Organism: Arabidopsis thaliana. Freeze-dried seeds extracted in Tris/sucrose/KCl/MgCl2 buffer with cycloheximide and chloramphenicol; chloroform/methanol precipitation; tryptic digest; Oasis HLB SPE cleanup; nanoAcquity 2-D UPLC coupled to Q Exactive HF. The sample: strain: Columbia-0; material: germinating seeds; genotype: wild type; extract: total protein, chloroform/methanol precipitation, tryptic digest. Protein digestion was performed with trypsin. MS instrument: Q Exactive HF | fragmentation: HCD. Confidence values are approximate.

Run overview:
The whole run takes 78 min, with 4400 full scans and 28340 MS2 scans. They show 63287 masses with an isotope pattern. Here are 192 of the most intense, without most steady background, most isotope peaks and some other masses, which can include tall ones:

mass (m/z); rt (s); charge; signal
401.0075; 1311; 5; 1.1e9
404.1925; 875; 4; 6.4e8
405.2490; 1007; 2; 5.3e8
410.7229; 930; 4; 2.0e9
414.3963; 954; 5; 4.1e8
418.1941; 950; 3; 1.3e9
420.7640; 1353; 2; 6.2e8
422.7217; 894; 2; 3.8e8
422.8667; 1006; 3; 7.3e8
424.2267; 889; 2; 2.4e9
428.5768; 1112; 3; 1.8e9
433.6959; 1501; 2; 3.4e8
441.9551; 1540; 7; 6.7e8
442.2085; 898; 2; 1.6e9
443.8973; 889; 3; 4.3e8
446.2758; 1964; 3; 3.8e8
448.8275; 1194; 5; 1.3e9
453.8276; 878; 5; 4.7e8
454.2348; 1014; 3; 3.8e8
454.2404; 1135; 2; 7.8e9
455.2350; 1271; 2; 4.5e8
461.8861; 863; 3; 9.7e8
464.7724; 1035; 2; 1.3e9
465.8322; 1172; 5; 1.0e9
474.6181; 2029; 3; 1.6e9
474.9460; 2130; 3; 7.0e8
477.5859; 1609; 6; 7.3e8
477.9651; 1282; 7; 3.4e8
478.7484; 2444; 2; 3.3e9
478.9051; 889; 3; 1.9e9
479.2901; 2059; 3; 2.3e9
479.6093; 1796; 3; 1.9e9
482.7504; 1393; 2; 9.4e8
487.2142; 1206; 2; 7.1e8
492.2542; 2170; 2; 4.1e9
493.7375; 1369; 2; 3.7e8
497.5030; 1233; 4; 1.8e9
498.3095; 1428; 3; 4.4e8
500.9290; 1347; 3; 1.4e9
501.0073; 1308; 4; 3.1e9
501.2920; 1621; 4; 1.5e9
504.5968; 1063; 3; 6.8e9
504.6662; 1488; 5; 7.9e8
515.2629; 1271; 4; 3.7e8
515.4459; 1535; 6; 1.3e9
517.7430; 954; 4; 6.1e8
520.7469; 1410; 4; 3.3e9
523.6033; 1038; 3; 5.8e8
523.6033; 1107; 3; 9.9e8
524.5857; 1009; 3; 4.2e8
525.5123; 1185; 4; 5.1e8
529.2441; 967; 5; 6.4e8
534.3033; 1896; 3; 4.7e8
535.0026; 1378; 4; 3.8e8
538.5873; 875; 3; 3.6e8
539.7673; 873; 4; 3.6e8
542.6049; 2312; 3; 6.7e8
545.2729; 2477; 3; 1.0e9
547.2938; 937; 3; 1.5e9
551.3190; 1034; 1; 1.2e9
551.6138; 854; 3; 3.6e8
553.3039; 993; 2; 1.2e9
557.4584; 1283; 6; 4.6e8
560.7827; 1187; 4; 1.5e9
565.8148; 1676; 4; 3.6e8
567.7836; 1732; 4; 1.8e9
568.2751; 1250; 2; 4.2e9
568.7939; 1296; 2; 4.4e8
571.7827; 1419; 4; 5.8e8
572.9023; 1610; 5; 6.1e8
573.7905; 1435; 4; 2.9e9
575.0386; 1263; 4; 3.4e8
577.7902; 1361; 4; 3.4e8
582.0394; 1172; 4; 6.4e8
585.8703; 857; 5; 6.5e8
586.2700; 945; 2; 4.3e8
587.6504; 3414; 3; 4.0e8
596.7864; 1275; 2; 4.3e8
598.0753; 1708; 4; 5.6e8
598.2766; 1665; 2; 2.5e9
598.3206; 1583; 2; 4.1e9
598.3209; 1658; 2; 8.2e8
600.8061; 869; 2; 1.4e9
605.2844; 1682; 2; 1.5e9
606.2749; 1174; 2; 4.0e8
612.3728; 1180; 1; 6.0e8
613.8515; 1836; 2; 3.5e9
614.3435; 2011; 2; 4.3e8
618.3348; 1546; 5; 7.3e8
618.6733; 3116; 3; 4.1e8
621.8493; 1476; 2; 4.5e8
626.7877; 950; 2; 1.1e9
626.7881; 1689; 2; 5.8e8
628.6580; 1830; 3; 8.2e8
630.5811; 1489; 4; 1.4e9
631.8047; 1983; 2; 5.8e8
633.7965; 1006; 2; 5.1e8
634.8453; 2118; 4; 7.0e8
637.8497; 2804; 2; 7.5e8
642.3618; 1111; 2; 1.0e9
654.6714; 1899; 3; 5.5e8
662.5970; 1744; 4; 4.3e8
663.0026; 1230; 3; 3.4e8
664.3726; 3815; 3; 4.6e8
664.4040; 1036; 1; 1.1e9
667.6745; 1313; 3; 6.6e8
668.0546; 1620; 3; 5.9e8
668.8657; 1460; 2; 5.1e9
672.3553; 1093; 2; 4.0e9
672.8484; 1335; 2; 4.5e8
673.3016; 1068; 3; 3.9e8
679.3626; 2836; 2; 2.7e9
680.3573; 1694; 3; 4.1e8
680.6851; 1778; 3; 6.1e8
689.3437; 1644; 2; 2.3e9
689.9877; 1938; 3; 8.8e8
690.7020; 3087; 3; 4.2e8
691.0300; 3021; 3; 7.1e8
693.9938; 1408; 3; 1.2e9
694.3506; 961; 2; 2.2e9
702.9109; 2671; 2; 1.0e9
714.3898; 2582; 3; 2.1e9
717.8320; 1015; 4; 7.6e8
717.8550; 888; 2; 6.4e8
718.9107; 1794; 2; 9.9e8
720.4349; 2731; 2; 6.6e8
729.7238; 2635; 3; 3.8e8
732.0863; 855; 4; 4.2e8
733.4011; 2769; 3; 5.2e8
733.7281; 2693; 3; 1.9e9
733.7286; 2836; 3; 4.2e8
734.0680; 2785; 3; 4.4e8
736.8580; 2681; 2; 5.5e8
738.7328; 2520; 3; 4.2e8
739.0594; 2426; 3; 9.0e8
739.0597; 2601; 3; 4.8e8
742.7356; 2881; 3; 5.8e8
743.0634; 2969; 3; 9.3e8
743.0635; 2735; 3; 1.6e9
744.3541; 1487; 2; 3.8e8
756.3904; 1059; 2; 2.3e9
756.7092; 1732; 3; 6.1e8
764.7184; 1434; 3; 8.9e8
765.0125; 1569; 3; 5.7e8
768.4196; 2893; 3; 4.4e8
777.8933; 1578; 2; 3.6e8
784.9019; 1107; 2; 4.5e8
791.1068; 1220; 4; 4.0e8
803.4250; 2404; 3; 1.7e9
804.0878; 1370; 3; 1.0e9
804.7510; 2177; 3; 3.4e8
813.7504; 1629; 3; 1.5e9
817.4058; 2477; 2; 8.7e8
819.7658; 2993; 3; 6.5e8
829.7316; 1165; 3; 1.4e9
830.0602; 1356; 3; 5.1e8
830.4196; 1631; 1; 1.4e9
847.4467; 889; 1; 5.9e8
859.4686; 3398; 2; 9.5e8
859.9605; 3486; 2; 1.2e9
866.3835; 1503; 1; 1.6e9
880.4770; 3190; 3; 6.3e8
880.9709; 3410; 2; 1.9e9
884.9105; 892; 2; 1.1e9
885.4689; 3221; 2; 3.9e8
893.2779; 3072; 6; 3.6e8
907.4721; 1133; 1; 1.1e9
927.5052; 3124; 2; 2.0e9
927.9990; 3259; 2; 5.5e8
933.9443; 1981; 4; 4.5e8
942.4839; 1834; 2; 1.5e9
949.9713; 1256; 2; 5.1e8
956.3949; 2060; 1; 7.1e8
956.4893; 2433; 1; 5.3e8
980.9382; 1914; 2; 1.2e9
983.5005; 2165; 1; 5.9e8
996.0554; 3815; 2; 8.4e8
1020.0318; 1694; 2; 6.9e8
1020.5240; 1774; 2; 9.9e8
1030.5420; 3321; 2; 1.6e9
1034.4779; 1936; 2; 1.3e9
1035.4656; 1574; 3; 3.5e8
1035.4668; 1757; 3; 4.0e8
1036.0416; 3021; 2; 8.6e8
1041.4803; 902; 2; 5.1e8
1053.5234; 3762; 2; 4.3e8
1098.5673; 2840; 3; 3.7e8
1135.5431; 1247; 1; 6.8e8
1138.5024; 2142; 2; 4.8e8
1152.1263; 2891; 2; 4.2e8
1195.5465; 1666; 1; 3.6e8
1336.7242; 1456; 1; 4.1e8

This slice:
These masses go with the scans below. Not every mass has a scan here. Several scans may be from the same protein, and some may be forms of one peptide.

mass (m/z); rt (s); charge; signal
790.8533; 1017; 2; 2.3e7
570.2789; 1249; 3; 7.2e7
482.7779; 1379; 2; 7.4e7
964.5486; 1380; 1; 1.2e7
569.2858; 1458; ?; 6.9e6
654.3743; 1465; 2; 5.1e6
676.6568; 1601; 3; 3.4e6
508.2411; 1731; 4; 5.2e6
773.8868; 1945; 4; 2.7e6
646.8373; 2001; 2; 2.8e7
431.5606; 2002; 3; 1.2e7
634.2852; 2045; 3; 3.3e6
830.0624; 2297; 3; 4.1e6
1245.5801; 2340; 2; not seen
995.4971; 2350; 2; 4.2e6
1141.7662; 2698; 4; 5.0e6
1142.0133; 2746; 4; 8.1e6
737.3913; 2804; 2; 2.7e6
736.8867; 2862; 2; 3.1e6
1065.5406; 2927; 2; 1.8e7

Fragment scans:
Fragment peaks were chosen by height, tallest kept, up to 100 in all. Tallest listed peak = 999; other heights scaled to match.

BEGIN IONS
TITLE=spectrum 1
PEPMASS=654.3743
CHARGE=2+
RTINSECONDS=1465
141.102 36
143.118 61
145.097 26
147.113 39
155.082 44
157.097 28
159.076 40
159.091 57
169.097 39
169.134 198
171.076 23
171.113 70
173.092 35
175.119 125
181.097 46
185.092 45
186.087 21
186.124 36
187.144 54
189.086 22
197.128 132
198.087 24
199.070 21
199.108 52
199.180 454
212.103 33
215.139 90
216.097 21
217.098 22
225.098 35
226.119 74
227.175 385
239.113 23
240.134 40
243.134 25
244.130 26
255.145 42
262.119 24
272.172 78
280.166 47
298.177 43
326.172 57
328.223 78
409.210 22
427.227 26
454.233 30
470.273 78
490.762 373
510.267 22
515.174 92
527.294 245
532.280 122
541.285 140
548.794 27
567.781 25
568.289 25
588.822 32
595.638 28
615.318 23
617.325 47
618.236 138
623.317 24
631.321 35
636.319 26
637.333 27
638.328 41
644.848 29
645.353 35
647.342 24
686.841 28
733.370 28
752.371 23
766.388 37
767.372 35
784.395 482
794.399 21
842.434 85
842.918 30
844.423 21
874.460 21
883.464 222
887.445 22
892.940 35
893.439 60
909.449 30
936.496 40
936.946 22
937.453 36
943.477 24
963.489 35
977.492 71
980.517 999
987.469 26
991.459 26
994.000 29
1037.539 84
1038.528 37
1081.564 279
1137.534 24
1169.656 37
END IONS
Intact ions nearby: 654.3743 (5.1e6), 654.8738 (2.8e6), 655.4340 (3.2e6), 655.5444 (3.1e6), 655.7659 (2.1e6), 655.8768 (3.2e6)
Matched peaks:
y1	175.119
y2	272.172
y4	470.273
y5	527.294
y7	784.395
y8	883.464
y9	980.517
y9++	490.762
y10	1081.564
y10++	541.285
b2	227.175
b3	328.223
y2-NH3	255.145
y5-NH3	510.267
y6-NH3	638.328
y7-H2O	766.388
y7-NH3	767.372
y9-NH3	963.489
y10-H2O++	532.280
y11-H2O++	588.822
a2	199.180
internal GP	155.082
internal PV-CO	169.134
internal TP-CO	171.113
internal TP-H2O	181.097
internal QG	186.087
internal LT-CO	187.144
internal PV	197.128
internal TP	199.108
internal LT	215.139
internal TPV-H2O	280.166
internal TPV	298.177
internal PVE	326.172
internal PVEQ	454.233
Hits:
1. LLTPVEQGPTPR: confident
From: Thiohydroximate-O-sulfate sulfur/sulfate-lyase (nitrile-forming) NSP2 (NSP2, O49326)

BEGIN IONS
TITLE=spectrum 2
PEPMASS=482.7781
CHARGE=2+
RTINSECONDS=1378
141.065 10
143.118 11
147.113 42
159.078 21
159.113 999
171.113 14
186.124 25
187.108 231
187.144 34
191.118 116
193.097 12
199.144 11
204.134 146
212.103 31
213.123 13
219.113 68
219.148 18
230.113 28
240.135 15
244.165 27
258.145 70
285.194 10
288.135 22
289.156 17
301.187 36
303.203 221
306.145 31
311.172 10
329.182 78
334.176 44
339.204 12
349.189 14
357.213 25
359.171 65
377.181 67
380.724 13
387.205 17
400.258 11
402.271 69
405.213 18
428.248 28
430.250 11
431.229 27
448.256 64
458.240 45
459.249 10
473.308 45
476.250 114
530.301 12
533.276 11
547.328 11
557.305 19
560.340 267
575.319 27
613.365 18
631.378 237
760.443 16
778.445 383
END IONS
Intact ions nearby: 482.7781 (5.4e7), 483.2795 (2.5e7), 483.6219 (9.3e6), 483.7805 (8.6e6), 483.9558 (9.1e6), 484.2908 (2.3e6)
Matched peaks:
y1	147.113
y2	204.134
y3	303.203
y4	402.271
y5	473.308
y6	560.340
y7	631.378
y8	778.445
b2	187.108
b3	334.176
b4	405.213
y2-H2O	186.124
y3-H2O	285.194
y7-H2O	613.365
y8-H2O++	380.724
b4-H2O	387.205
a2	159.113
internal AS-H2O	141.065
internal AV-CO	143.118
internal AS	159.078
internal AV	171.113
internal FA-CO	191.118
internal VV	199.144
internal ASA-H2O	212.103
internal FA	219.113
internal ASA	230.113
internal SAV-H2O	240.135
internal SAV	258.145
internal FAS-H2O	288.135
internal FAS	306.145
internal ASAV	329.182
internal SAVV	357.213
internal FASA	377.181
Hits:
1. SVFASAVVGK: confident
From: Thiohydroximate-O-sulfate sulfur/sulfate-lyase (nitrile-forming) NSP2 (NSP2, O49326)

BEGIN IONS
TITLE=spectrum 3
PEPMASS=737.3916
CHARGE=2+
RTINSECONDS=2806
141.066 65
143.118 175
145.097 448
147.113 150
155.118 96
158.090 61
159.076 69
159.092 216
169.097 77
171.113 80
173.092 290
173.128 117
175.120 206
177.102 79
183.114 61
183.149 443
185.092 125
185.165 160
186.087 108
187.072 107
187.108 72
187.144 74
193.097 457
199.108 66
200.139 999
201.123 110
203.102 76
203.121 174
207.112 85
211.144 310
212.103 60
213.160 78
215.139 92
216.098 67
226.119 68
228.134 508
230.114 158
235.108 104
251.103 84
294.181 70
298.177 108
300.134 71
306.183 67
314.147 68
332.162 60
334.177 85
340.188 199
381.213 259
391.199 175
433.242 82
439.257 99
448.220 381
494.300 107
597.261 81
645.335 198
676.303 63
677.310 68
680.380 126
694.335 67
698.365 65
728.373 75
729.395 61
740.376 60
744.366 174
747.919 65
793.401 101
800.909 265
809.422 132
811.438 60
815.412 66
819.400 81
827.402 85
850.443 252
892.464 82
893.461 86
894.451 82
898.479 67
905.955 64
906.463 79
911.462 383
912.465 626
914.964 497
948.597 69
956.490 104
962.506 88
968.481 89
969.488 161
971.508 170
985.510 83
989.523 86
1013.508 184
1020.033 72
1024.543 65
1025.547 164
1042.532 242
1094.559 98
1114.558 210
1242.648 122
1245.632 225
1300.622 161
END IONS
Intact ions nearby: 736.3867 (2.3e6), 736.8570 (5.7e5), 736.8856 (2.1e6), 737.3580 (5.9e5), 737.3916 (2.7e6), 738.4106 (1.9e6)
Matched peaks:
y1	175.120
y6	698.365
y8	898.479
y9	985.510
y10	1042.532
y12	1242.648
y1-NH3	158.090
y9-NH3	968.481
b3-H2O	300.134
a2	203.121
p-NH3++	728.373
y9-NH3 13C	969.488
Hits:
1. MVSIGSSLYVFGGR with an M+1 precursor: probable
From: Thiohydroximate-O-sulfate sulfur/sulfate-lyase (nitrile-forming) NSP2 (NSP2, O49326)

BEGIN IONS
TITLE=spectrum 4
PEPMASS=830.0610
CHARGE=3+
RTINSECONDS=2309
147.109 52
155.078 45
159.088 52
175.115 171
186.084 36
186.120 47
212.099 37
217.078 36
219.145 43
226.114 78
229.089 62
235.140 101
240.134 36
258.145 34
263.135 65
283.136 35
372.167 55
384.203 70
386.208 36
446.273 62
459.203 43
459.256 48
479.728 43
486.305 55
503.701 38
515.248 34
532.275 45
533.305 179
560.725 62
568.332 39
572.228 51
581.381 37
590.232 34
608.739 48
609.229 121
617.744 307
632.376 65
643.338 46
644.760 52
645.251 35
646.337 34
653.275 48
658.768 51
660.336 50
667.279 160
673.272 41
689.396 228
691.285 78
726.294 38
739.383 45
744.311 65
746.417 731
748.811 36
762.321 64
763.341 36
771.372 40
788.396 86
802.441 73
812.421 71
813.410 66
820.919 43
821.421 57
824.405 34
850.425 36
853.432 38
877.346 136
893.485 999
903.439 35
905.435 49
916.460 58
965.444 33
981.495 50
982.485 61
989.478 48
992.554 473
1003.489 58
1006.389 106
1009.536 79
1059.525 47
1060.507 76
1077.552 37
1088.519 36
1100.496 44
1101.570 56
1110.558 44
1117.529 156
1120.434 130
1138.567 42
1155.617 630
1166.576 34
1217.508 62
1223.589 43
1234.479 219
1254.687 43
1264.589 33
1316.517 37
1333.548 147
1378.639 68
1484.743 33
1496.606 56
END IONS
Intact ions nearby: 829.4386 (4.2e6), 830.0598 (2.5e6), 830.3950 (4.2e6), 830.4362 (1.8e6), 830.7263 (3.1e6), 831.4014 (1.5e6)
Matched peaks:
y4	446.273
y5	533.305
y6	632.376
y7	689.396
y8	746.417
y9	893.485
y10	992.554
y11	1155.617
y12	1254.687
b3	372.167
b4	459.203
b6	691.285
b7	762.321
b8	877.346
b9	1006.389
b9++	503.701
b10	1120.434
b10++	560.725
b11	1234.479
b11++	617.744
b12	1333.548
b12++	667.279
b13	1496.606
b13++	748.811
b5-H2O	572.228
b6-H2O	673.272
b7-H2O	744.311
b11-H2O++	608.739
b11-NH3++	609.229
b12-NH3	1316.517
b12-NH3++	658.768
internal VSA-H2O	240.134
internal VSA	258.145
Hits:
1. SFHSMTADENNVYVFGGVSATVR: confident
From: Thiohydroximate-O-sulfate sulfur/sulfate-lyase (nitrile-forming) NSP2 (NSP2, O49326)

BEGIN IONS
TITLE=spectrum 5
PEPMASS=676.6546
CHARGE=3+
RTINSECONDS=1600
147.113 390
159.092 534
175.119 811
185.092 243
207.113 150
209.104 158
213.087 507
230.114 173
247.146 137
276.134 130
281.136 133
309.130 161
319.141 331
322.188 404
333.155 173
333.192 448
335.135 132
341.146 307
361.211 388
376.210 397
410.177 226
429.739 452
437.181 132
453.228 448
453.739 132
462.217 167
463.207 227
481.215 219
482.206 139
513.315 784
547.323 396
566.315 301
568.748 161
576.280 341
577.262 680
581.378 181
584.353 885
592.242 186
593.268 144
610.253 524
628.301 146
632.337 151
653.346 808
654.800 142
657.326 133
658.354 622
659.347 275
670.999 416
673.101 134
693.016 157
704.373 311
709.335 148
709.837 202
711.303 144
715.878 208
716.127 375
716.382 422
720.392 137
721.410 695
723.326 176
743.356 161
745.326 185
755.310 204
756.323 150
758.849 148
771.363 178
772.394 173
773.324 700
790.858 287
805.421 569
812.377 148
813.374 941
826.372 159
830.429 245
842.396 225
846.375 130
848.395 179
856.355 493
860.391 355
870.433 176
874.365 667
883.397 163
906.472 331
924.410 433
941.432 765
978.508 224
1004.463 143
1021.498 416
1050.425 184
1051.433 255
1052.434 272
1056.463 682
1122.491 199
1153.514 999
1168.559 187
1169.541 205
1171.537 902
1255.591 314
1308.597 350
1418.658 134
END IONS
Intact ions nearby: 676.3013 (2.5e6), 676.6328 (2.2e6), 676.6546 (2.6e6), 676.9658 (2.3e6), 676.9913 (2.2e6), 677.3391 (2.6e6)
Matched peaks:
y1	147.113
y2	333.192
y4	576.280
y5	704.373
y6	805.421
y7	906.472
y7++	453.739
y8	1021.498
y9	1168.559
y10	1255.591
y10++	628.301
y11	1418.658
y11++	709.837
b7	860.391
b9	1122.491
b14++	848.395
b15++	941.432
y8-NH3	1004.463
b5-NH3	593.268
b7-H2O	842.396
internal NGF	319.141
internal YNG	335.135
internal YNGF	482.206
imm W	159.092
Hits:
1. KYNGFYSFDTTKNEWK: confident
From: Thiohydroximate-O-sulfate sulfur/sulfate-lyase (nitrile-forming) NSP2 (NSP2, O49326)
Likely co-fragmented peptide: GGGHTAEYTPDQC(cam)SLMFR/3 at m/z 676.30, with y1 175.119, b4 309.130, y2 322.188, b5 410.177, y3 453.228, b6 481.215, y4 566.315, y5 653.346, b8 773.324, y6 813.374, b9 874.365, y8 1056.463, y9 1153.514

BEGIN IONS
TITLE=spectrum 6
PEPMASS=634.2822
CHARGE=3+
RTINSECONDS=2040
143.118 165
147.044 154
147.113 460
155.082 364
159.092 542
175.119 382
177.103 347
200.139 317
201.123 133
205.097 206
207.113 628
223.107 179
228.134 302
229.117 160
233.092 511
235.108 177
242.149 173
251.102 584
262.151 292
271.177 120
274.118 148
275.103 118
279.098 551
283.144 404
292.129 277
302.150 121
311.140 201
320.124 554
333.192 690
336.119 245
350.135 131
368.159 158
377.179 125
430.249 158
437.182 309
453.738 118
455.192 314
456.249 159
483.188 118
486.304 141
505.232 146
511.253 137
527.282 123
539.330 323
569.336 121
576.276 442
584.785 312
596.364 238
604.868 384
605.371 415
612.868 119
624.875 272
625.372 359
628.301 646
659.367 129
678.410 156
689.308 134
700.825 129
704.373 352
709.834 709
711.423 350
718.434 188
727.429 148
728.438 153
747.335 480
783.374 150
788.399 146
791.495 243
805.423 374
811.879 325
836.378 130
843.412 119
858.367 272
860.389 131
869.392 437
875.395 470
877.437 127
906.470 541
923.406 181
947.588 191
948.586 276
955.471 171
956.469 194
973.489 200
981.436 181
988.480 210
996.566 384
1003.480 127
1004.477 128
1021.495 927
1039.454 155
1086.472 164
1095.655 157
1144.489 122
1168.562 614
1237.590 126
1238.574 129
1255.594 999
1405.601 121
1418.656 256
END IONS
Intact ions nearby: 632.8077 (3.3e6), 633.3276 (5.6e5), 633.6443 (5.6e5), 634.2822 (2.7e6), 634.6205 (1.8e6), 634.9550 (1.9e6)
Relative to scan 5, this peptide measures about 127.12 Da lighter. The peaks in common include scan 5's y7, y7++, y8, y9, y10, y10++, y11 and y11++.
Matched peaks:
y1	147.113
y2	333.192
y4	576.276
y5	704.373
y6	805.423
y7	906.470
y7++	453.738
y8	1021.495
y8++	511.253
y9	1168.562
y9++	584.785
y10	1255.594
y10++	628.301
y11	1418.656
y11++	709.834
y12++	783.374
y13++	811.879
y14++	869.392
b2	279.098
b3	336.119
b4	483.188
y3-NH3++	223.107
y6-NH3	788.399
y8-H2O	1003.480
y8-NH3	1004.477
y10-H2O	1237.590
y10-NH3	1238.574
y11-H2O++	700.825
y14-H2O++	860.389
a2	251.102
a4	455.192
internal GF-CO	177.103
internal GF	205.097
internal SF-CO	207.113
internal SF	235.108
internal FY-CO	283.144
internal FY	311.140
internal N(deam)GF	320.124
internal SFD	350.135
internal GFY	368.159
imm W	159.092
Hits:
1. YN(deam)GFYSFDTTKNEWK: confident
From: Thiohydroximate-O-sulfate sulfur/sulfate-lyase (nitrile-forming) NSP2 (NSP2, O49326)

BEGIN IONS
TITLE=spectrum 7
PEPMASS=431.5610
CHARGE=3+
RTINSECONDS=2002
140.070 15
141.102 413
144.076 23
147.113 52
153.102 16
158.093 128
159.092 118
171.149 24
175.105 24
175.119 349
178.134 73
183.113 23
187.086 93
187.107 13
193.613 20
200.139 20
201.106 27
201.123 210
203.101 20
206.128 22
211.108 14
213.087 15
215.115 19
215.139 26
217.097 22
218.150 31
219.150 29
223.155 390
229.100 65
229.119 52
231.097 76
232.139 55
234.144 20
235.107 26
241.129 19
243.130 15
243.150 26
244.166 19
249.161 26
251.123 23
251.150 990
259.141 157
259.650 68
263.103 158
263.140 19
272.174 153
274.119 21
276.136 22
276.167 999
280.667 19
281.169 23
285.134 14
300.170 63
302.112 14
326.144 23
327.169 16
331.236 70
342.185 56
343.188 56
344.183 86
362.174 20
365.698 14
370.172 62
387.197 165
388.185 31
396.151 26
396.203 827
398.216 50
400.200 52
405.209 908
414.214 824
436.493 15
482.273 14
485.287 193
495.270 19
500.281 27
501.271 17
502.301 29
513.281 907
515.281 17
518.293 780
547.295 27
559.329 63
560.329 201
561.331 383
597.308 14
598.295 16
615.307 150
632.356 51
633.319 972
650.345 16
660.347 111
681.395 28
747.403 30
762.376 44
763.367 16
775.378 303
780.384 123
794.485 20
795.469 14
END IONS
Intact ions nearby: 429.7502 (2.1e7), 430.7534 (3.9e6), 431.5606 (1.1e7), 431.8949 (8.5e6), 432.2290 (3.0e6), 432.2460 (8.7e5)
Matched peaks:
y1	175.119
y2	276.167
y3	405.209
y4	518.293
y4++	259.650
y5	633.319
y6	780.384
b2	251.150
b3	414.214
b4	513.281
b5	660.347
b6	775.378
y1-NH3	158.093
y2-NH3	259.141
y3-H2O	387.197
y4-H2O	500.281
y4-NH3	501.271
y5-H2O	615.307
y6-H2O	762.376
y6-NH3	763.367
b3-H2O	396.203
b4-H2O	495.270
a2	223.155
a4	485.287
a5	632.356
internal DL-CO	201.123
internal ET-CO	203.101
internal ET-H2O	213.087
internal DL	229.119
internal ET	231.097
internal FD-CO	235.107
internal FD	263.103
internal YV	263.140
internal LET	344.183
internal VFD	362.174
Hits:
1. HLYVFDLETR: confident
From: Thiohydroximate-O-sulfate sulfur/sulfate-lyase (nitrile-forming) NSP2 (NSP2, O49326) (or a close relative)

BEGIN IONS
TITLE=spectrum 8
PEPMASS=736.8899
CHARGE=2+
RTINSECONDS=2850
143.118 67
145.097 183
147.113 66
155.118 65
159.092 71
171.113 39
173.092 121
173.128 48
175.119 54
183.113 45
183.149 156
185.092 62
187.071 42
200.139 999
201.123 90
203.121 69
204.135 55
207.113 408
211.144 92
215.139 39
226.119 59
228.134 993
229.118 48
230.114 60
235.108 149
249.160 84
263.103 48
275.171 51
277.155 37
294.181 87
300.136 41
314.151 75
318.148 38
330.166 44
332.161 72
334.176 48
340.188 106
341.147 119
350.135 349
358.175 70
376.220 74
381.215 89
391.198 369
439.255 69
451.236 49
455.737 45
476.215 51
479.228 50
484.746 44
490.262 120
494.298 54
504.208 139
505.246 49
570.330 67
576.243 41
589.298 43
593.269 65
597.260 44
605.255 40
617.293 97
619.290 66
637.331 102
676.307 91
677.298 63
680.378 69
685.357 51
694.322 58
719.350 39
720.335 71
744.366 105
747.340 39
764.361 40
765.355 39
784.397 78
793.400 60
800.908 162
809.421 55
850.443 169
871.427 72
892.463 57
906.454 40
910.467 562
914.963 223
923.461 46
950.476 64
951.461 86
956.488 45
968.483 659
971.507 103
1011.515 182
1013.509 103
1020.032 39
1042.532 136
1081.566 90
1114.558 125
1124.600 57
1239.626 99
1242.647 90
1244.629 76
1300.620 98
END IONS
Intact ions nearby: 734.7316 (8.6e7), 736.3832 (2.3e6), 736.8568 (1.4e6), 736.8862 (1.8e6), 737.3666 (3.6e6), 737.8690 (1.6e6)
Matched peaks: nothing assigned
Hits: unidentified
Seems to contain ions of: SFDLTPQDYIFK/2 at m/z 737.37, with y1 147.113, b2 235.108, y2 294.181, b3 350.135, y4 570.330, y5 685.357, y7 910.467, y8 1011.515, y9 1124.600, y10 1239.626

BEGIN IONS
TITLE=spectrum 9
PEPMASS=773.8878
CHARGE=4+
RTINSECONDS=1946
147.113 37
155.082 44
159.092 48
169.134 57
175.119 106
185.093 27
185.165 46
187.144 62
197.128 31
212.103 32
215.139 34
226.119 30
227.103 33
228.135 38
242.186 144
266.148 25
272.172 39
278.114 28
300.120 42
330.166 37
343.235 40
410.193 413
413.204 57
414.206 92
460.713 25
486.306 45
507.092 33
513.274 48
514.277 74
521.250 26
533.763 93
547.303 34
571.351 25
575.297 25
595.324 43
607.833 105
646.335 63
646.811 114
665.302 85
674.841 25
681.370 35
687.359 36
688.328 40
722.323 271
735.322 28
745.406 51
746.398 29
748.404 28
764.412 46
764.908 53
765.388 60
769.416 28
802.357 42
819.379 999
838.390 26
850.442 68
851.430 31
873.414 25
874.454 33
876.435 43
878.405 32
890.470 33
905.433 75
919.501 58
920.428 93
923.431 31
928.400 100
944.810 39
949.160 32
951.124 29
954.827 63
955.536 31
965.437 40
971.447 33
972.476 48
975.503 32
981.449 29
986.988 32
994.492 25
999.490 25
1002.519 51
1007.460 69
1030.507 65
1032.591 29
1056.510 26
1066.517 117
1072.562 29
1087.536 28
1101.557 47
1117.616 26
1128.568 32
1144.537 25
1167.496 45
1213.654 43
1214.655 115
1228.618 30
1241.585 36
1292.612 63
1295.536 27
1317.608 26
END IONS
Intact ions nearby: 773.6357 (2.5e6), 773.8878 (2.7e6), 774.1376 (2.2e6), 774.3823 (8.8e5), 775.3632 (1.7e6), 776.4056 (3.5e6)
Matched peaks:
y1	175.119
y4	521.250
y6	665.302
y7	722.323
y8	819.379
y8++	410.193
y9	920.428
y9++	460.713
y10	1007.460
y11	1167.496
y12	1295.536
y16++	923.431
b2	242.186
b3	343.235
b5	571.351
b8	919.501
b9	1032.591
y8-NH3	802.357
b15-NH3++	890.470
b19-NH3++	1128.568
internal PG	155.082
internal TL-CO	187.144
internal TL-H2O	197.128
internal PGG	212.103
internal TL	215.139
internal NI	228.135
internal YN	278.114
internal TLD	330.166
imm W	159.092
Hits:
1. LKTLDAYNIVDHKWVQC(cam)STPGGSC(cam)SVR with an M+1 precursor: probable
From: Thiohydroximate-O-sulfate sulfur/sulfate-lyase (nitrile-forming) NSP2 (NSP2, O49326)

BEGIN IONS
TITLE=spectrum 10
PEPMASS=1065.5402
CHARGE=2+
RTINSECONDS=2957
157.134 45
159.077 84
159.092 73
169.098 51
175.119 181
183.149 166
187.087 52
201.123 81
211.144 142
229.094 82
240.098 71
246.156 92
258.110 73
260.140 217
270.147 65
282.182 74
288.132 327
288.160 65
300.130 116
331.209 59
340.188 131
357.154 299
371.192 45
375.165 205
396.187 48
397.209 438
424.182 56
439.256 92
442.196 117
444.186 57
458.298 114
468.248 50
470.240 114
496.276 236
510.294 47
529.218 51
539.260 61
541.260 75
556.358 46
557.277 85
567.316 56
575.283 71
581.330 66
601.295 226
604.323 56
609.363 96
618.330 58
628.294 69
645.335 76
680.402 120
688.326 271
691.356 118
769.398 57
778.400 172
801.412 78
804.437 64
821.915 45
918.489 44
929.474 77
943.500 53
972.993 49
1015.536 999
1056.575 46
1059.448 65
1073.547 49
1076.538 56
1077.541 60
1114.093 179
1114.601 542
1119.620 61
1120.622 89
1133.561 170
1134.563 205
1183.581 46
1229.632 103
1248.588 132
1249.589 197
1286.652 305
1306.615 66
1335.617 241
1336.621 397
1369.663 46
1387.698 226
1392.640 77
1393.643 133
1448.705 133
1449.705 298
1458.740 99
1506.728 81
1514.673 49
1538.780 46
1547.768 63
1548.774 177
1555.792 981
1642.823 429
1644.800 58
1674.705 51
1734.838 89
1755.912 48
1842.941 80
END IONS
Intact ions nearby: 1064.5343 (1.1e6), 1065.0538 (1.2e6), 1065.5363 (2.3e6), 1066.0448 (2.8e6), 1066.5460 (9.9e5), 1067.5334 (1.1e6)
Matched peaks:
y1	175.119
y3	331.209
y5	604.323
y6	691.356
y7	804.437
y8	918.489
y9	1015.536
y10	1114.601
y11	1229.632
y12	1286.652
y13	1387.698
y14	1458.740
y15	1555.792
y15++	778.400
y16	1642.823
y16++	821.915
y17	1755.912
y18	1842.941
b2	288.132
b3	375.165
b5	575.283
y15-H2O++	769.398
b3-H2O	357.154
b4-H2O	470.240
b5-H2O	557.277
a2	260.140
internal TG	159.077
internal PA	169.098
internal SI	201.123
internal PAT	270.147
internal PATGD	442.196
internal PATGDV	541.260
imm W	159.092
Hits:
1. TWSISPATGDVPNLSC(cam)LGVR: confident
From: Thiohydroximate-O-sulfate sulfur/sulfate-lyase (nitrile-forming) NSP2 (NSP2, O49326)

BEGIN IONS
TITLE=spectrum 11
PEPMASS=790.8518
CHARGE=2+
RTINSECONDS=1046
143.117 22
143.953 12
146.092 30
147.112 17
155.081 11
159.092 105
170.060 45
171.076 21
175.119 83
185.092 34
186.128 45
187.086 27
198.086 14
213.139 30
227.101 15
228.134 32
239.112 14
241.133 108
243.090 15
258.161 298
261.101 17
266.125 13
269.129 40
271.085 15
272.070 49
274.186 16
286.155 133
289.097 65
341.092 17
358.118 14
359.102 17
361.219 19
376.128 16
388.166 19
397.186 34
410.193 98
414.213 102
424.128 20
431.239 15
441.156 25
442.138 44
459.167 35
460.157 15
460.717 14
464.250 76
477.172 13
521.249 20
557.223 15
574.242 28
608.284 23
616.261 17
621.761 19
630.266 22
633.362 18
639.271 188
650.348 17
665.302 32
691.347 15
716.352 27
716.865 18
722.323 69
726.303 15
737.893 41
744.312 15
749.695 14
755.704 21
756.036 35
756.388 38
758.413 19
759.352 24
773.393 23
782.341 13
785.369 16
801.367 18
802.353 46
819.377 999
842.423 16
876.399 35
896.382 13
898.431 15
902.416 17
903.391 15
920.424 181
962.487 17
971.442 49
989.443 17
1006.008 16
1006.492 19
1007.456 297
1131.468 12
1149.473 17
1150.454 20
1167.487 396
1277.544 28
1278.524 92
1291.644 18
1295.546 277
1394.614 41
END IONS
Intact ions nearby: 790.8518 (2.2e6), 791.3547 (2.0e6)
Matched peaks:
y1	175.119
y2	274.186
y3	361.219
y4	521.249
y5	608.284
y6	665.302
y7	722.323
y8	819.377
y8++	410.193
y9	920.424
y9++	460.717
y10	1007.456
y11	1167.487
y12	1295.546
y13	1394.614
b2	286.155
b3	414.213
b4	574.242
y8-H2O	801.367
y8-NH3	802.353
y9-H2O	902.416
y9-NH3	903.391
y10-H2O	989.443
y11-H2O	1149.473
y11-NH3	1150.454
y12-H2O	1277.544
y12-NH3	1278.524
y12-H2O++	639.271
b3-NH3	397.186
b4-NH3	557.223
b6-H2O	744.312
a2	258.161
p-NH3++	782.341
internal PG	155.081
internal VQ	228.134
internal QC(cam)-CO	261.101
internal QC(cam)	289.097
internal QC(cam)S-H2O	358.118
internal QC(cam)S	376.128
internal VQC(cam)	388.166
internal PGGSC(cam)	459.167
internal QC(cam)ST	477.172
imm W	159.092
Hits:
1. WVQC(cam)STPGGSC(cam)SVR: confident
From: Thiohydroximate-O-sulfate sulfur/sulfate-lyase (nitrile-forming) NSP2 (NSP2, O49326)

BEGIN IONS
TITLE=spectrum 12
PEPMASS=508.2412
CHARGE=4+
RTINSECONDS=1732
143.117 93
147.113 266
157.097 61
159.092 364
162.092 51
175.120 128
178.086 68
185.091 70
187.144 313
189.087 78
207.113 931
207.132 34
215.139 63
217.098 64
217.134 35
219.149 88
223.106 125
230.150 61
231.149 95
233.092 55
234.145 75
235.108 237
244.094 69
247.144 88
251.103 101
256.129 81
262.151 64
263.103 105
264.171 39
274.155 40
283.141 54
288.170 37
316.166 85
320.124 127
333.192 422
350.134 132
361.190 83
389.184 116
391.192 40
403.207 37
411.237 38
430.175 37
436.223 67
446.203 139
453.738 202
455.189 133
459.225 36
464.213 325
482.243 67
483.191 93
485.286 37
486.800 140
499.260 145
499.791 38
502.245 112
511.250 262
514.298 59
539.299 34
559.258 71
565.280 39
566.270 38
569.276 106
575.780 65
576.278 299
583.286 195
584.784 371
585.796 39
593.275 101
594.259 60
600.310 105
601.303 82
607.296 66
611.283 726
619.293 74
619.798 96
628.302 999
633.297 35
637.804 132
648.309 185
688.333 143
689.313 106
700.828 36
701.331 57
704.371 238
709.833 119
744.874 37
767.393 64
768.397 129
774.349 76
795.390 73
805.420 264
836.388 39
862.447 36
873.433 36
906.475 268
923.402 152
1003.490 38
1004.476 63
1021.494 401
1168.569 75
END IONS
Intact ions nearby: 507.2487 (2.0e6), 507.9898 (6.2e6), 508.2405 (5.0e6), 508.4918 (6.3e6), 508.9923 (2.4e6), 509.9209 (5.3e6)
Matched peaks:
y1	147.113
y2	333.192
y4	576.278
y5	704.371
y6	805.420
y7	906.475
y7++	453.738
y8	1021.494
y8++	511.250
y9	1168.569
y9++	584.784
y10++	628.302
y11++	709.833
b4	464.213
b5	611.283
b6	774.349
y2-NH3	316.166
y3-NH3++	223.106
y8-H2O	1003.490
y8-NH3	1004.476
y8-H2O++	502.245
y9-H2O++	575.780
y10-H2O++	619.293
y11-H2O++	700.828
b2-H2O	274.155
b3-H2O	389.184
b4-H2O	446.203
b5-H2O	593.275
b5-NH3	594.259
a2	264.171
a5	583.286
internal SF-CO	207.113
internal SF-H2O	217.098
internal TK	230.150
internal YS-H2O	233.092
internal SF	235.108
internal NE	244.094
internal YS	251.103
internal FD	263.103
internal N(deam)GF	320.124
internal SFD	350.134
internal NEW	430.175
internal GFYS	455.189
internal YN(deam)GF	483.191
imm W	159.092
y10-H2O++ 13C	619.798
y11-H2O++ 13C	701.331
Hits:
1. KYN(deam)GFYSFDTTKNEWK with an M+1 precursor: probable
From: Thiohydroximate-O-sulfate sulfur/sulfate-lyase (nitrile-forming) NSP2 (NSP2, O49326)

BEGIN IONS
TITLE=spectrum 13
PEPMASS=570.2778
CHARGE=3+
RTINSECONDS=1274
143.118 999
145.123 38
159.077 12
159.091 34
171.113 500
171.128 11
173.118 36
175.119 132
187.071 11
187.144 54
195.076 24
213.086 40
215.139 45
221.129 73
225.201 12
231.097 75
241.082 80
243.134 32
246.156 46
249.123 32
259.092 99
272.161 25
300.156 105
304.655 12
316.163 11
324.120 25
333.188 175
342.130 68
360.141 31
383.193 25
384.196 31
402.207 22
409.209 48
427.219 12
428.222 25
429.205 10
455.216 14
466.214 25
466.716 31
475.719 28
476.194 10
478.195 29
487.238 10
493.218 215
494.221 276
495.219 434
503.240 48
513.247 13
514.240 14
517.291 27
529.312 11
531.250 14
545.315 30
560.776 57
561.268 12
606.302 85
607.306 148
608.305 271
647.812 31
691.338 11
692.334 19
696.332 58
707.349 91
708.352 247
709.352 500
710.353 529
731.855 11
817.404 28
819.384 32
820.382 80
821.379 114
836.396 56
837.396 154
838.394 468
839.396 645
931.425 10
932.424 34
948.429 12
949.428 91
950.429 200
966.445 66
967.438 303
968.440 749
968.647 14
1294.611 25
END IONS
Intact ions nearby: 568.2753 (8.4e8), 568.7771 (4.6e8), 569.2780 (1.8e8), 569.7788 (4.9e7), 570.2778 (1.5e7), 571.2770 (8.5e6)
Matched peaks:
y1	175.119
y2	246.156
y4	503.240
y7	817.404
y7++	409.209
b8	949.428
b8-H2O	931.425
b8-NH3	932.424
imm W	159.091
Hits:
1. WTQVETFGEKPC(cam)AR: probable
From: Thiohydroximate-O-sulfate sulfur/sulfate-lyase (nitrile-forming) NSP2 (NSP2, O49326)

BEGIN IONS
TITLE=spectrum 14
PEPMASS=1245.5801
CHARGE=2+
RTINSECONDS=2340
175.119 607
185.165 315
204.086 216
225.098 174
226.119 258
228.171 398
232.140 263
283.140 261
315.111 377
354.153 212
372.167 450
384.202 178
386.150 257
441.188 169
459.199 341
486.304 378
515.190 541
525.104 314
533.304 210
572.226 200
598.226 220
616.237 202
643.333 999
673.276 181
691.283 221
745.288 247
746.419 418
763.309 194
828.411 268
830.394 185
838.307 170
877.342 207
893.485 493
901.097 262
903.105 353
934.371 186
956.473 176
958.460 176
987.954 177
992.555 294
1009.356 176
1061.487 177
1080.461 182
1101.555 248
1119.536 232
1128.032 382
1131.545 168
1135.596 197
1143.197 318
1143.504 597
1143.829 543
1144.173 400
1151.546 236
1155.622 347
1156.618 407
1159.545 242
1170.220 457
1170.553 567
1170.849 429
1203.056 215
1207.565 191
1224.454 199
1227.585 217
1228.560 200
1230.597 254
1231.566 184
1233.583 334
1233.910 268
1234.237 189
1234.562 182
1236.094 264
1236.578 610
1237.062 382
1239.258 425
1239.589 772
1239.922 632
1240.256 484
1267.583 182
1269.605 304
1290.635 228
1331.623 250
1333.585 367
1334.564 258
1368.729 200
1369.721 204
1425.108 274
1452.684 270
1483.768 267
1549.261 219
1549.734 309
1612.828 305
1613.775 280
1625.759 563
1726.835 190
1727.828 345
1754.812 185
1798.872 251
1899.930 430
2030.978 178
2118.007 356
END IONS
Matched peaks:
y1	175.119
y5	533.304
y8	746.419
y9	893.485
y10	992.555
y11	1155.622
y13	1368.729
y14	1483.768
y15	1612.828
y16	1727.828
y17	1798.872
y18	1899.930
y19	2030.978
y20	2118.007
y21++	1128.032
b3	372.167
b4	459.199
b6	691.283
b8	877.342
b3-H2O	354.153
b4-H2O	441.188
b5-H2O	572.226
b6-H2O	673.276
p-NH3++	1236.578
y11 13C	1156.618
y13 13C	1369.721
Hits:
1. SFHSMTADEN(deam)NVYVFGGVSATVR with an M+1 precursor: likely
2. SFHSMTADENN(deam)VYVFGGVSATVR with an M+1 precursor: unlikely
From: Thiohydroximate-O-sulfate sulfur/sulfate-lyase (nitrile-forming) NSP2 (NSP2, O49326)

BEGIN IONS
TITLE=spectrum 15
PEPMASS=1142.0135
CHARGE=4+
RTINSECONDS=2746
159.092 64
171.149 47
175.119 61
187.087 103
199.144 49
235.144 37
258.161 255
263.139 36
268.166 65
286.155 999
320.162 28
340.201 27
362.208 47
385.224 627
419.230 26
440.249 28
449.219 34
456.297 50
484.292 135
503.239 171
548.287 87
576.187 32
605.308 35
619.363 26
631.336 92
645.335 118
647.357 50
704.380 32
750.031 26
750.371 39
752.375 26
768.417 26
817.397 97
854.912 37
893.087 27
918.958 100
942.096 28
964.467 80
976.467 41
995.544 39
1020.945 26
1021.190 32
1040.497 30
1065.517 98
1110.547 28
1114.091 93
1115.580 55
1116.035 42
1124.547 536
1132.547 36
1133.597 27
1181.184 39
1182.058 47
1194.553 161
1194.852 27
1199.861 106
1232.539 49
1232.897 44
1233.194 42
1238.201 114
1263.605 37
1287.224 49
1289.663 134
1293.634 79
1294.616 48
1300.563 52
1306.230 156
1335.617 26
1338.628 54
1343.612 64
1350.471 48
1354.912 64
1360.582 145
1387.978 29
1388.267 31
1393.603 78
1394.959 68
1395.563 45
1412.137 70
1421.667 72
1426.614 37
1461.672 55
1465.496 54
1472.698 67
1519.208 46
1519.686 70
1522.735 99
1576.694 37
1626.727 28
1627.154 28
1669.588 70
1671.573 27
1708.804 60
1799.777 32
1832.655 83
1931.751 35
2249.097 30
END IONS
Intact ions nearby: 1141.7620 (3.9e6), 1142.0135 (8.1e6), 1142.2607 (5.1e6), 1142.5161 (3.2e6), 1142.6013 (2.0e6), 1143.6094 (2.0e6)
Matched peaks:
y1	175.119
y4	503.239
y5	631.336
y7	817.397
y8	964.467
y9	1065.517
y10	1194.553
y11	1293.634
y13	1522.735
y14	1708.804
y14++	854.912
y15++	918.958
y16++	976.467
y17++	1040.497
y19++	1124.547
y19+++	750.031
y20++	1182.058
y21++	1263.605
y22++	1343.612
y23++	1412.137
y24++	1461.672
y26++	1576.694
y30+++	1199.861
y31+++	1238.201
y32+++	1287.224
y33+++	1306.230
y34+++	1360.582
y35+++	1393.603
y36+++	1426.614
b2	286.155
b3	385.224
b4	484.292
b5	647.357
b6	704.380
y19-NH3++	1116.035
a2	258.161
a4	456.297
a5	619.363
internal VV-CO	171.149
internal VV	199.144
internal VY-CO	235.144
internal VY	263.139
internal VYG	320.162
internal VVY	362.208
internal VVYG	419.230
internal WVVY	548.287
internal HC(cam)YD	576.187
imm W	159.092
y19+++ 13C	750.371
Hits:
1. VWVVYGFN(deam)GC(cam)EVDDVHC(cam)YDPAQDKWTQVETFGEKPC(cam)AR with an M+2 precursor: likely
2. VWVVYGFNGC(cam)EVDDVHC(cam)YDPAQDKWTQVETFGEKPC(cam)AR with an M+3 precursor: unlikely
From: Thiohydroximate-O-sulfate sulfur/sulfate-lyase (nitrile-forming) NSP2 (NSP2, O49326)

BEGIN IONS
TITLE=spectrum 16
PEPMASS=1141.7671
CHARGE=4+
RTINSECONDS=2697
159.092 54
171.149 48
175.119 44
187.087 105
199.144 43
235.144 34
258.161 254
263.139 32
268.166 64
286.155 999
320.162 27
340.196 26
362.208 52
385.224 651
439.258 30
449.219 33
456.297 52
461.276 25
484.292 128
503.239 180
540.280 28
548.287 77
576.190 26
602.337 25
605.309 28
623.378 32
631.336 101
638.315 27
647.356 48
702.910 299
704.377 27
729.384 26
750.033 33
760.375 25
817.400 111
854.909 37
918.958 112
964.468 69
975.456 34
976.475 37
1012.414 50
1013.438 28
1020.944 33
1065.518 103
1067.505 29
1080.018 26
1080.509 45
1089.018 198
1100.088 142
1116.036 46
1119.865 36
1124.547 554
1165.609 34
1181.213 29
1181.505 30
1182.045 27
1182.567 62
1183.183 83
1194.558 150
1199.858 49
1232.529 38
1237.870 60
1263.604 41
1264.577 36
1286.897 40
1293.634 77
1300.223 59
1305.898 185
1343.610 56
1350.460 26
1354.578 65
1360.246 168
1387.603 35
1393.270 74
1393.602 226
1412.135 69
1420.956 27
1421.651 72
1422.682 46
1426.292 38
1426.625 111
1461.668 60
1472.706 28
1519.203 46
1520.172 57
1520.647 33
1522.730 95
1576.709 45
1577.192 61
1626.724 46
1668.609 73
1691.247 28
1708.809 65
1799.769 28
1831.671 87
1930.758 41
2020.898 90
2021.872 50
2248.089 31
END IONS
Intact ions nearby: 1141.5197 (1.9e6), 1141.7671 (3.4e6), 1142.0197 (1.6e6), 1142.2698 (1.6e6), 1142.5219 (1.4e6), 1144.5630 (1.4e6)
Matched peaks:
y1	175.119
y4	503.239
y5	631.336
y6	760.375
y7	817.400
y8	964.468
y9	1065.518
y10	1194.558
y11	1293.634
y13	1522.730
y14	1708.809
y14++	854.909
y15++	918.958
y16++	976.475
y19	2248.089
y19++	1124.547
y19+++	750.033
y20++	1182.045
y21++	1263.604
y22++	1343.610
y23++	1412.135
y24++	1461.668
y25++	1519.203
y26++	1576.709
y30+++	1199.858
y31+++	1237.870
y32+++	1286.897
y33+++	1305.898
y34+++	1360.246
y35+++	1393.270
y36+++	1426.292
b2	286.155
b3	385.224
b4	484.292
b5	647.356
b6	704.377
b25++	1520.647
b30++	1799.769
y11-H2O++	638.315
y18-NH3++	1067.505
y19-NH3++	1116.036
b23-H2O++	1354.578
b34-NH3++	2021.872
a2	258.161
a4	456.297
internal VV-CO	171.149
internal VV	199.144
internal VY-CO	235.144
internal VY	263.139
internal VYG	320.162
internal VVY	362.208
internal PAQDK	540.280
internal WVVY	548.287
internal HC(cam)YD	576.190
imm W	159.092
y35+++ 13C	1393.602
y36+++ 13C	1426.625
Hits:
1. VWVVYGFNGC(cam)EVDDVHC(cam)YDPAQDKWTQVETFGEKPC(cam)AR with an M+2 precursor: likely
2. VWVVYGFN(deam)GC(cam)EVDDVHC(cam)YDPAQDKWTQVETFGEKPC(cam)AR with an M+1 precursor: unlikely
From: Thiohydroximate-O-sulfate sulfur/sulfate-lyase (nitrile-forming) NSP2 (NSP2, O49326)

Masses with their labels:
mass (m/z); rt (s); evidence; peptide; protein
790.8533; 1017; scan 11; WVQC(cam)STPGGSC(cam)SVR; NSP2
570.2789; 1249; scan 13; WTQVETFGEKPC(cam)AR; NSP2
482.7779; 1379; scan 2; SVFASAVVGK; NSP2
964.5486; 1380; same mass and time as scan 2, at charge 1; SVFASAVVGK; NSP2
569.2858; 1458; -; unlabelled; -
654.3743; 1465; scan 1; LLTPVEQGPTPR; NSP2
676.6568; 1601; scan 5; KYNGFYSFDTTKNEWK; NSP2
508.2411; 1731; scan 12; KYN(deam)GFYSFDTTKNEWK with an M+1 precursor; NSP2
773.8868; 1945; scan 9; LKTLDAYNIVDHKWVQC(cam)STPGGSC(cam)SVR with an M+1 precursor; NSP2
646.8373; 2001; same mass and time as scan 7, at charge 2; HLYVFDLETR; NSP2 (or a close relative)
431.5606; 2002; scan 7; HLYVFDLETR; NSP2 (or a close relative)
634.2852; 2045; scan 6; YN(deam)GFYSFDTTKNEWK; NSP2
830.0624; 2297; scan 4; SFHSMTADENNVYVFGGVSATVR; NSP2
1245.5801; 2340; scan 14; SFHSMTADEN(deam)NVYVFGGVSATVR with an M+1 precursor (uncertain); NSP2
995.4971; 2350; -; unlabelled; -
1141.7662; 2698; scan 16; VWVVYGFNGC(cam)EVDDVHC(cam)YDPAQDKWTQVETFGEKPC(cam)AR with an M+2 precursor (uncertain); NSP2
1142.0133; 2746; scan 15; VWVVYGFN(deam)GC(cam)EVDDVHC(cam)YDPAQDKWTQVETFGEKPC(cam)AR with an M+2 precursor (uncertain); NSP2
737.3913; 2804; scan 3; MVSIGSSLYVFGGR with an M+1 precursor; NSP2
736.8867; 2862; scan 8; unlabelled; -
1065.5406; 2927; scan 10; TWSISPATGDVPNLSC(cam)LGVR; NSP2

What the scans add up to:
- Scans 1, 2, 3, 4, 5, 6, 7, 9, 10, 11, 12, 13, 14, 15 and 16: 12 peptides of Thiohydroximate-O-sulfate sulfur/sulfate-lyase (nitrile-forming) NSP2 (NSP2, O49326). These scans cover residues 195-238, 243-320 and 332-379 of its 471 residues. 1 of the peptides could also come from a close relative.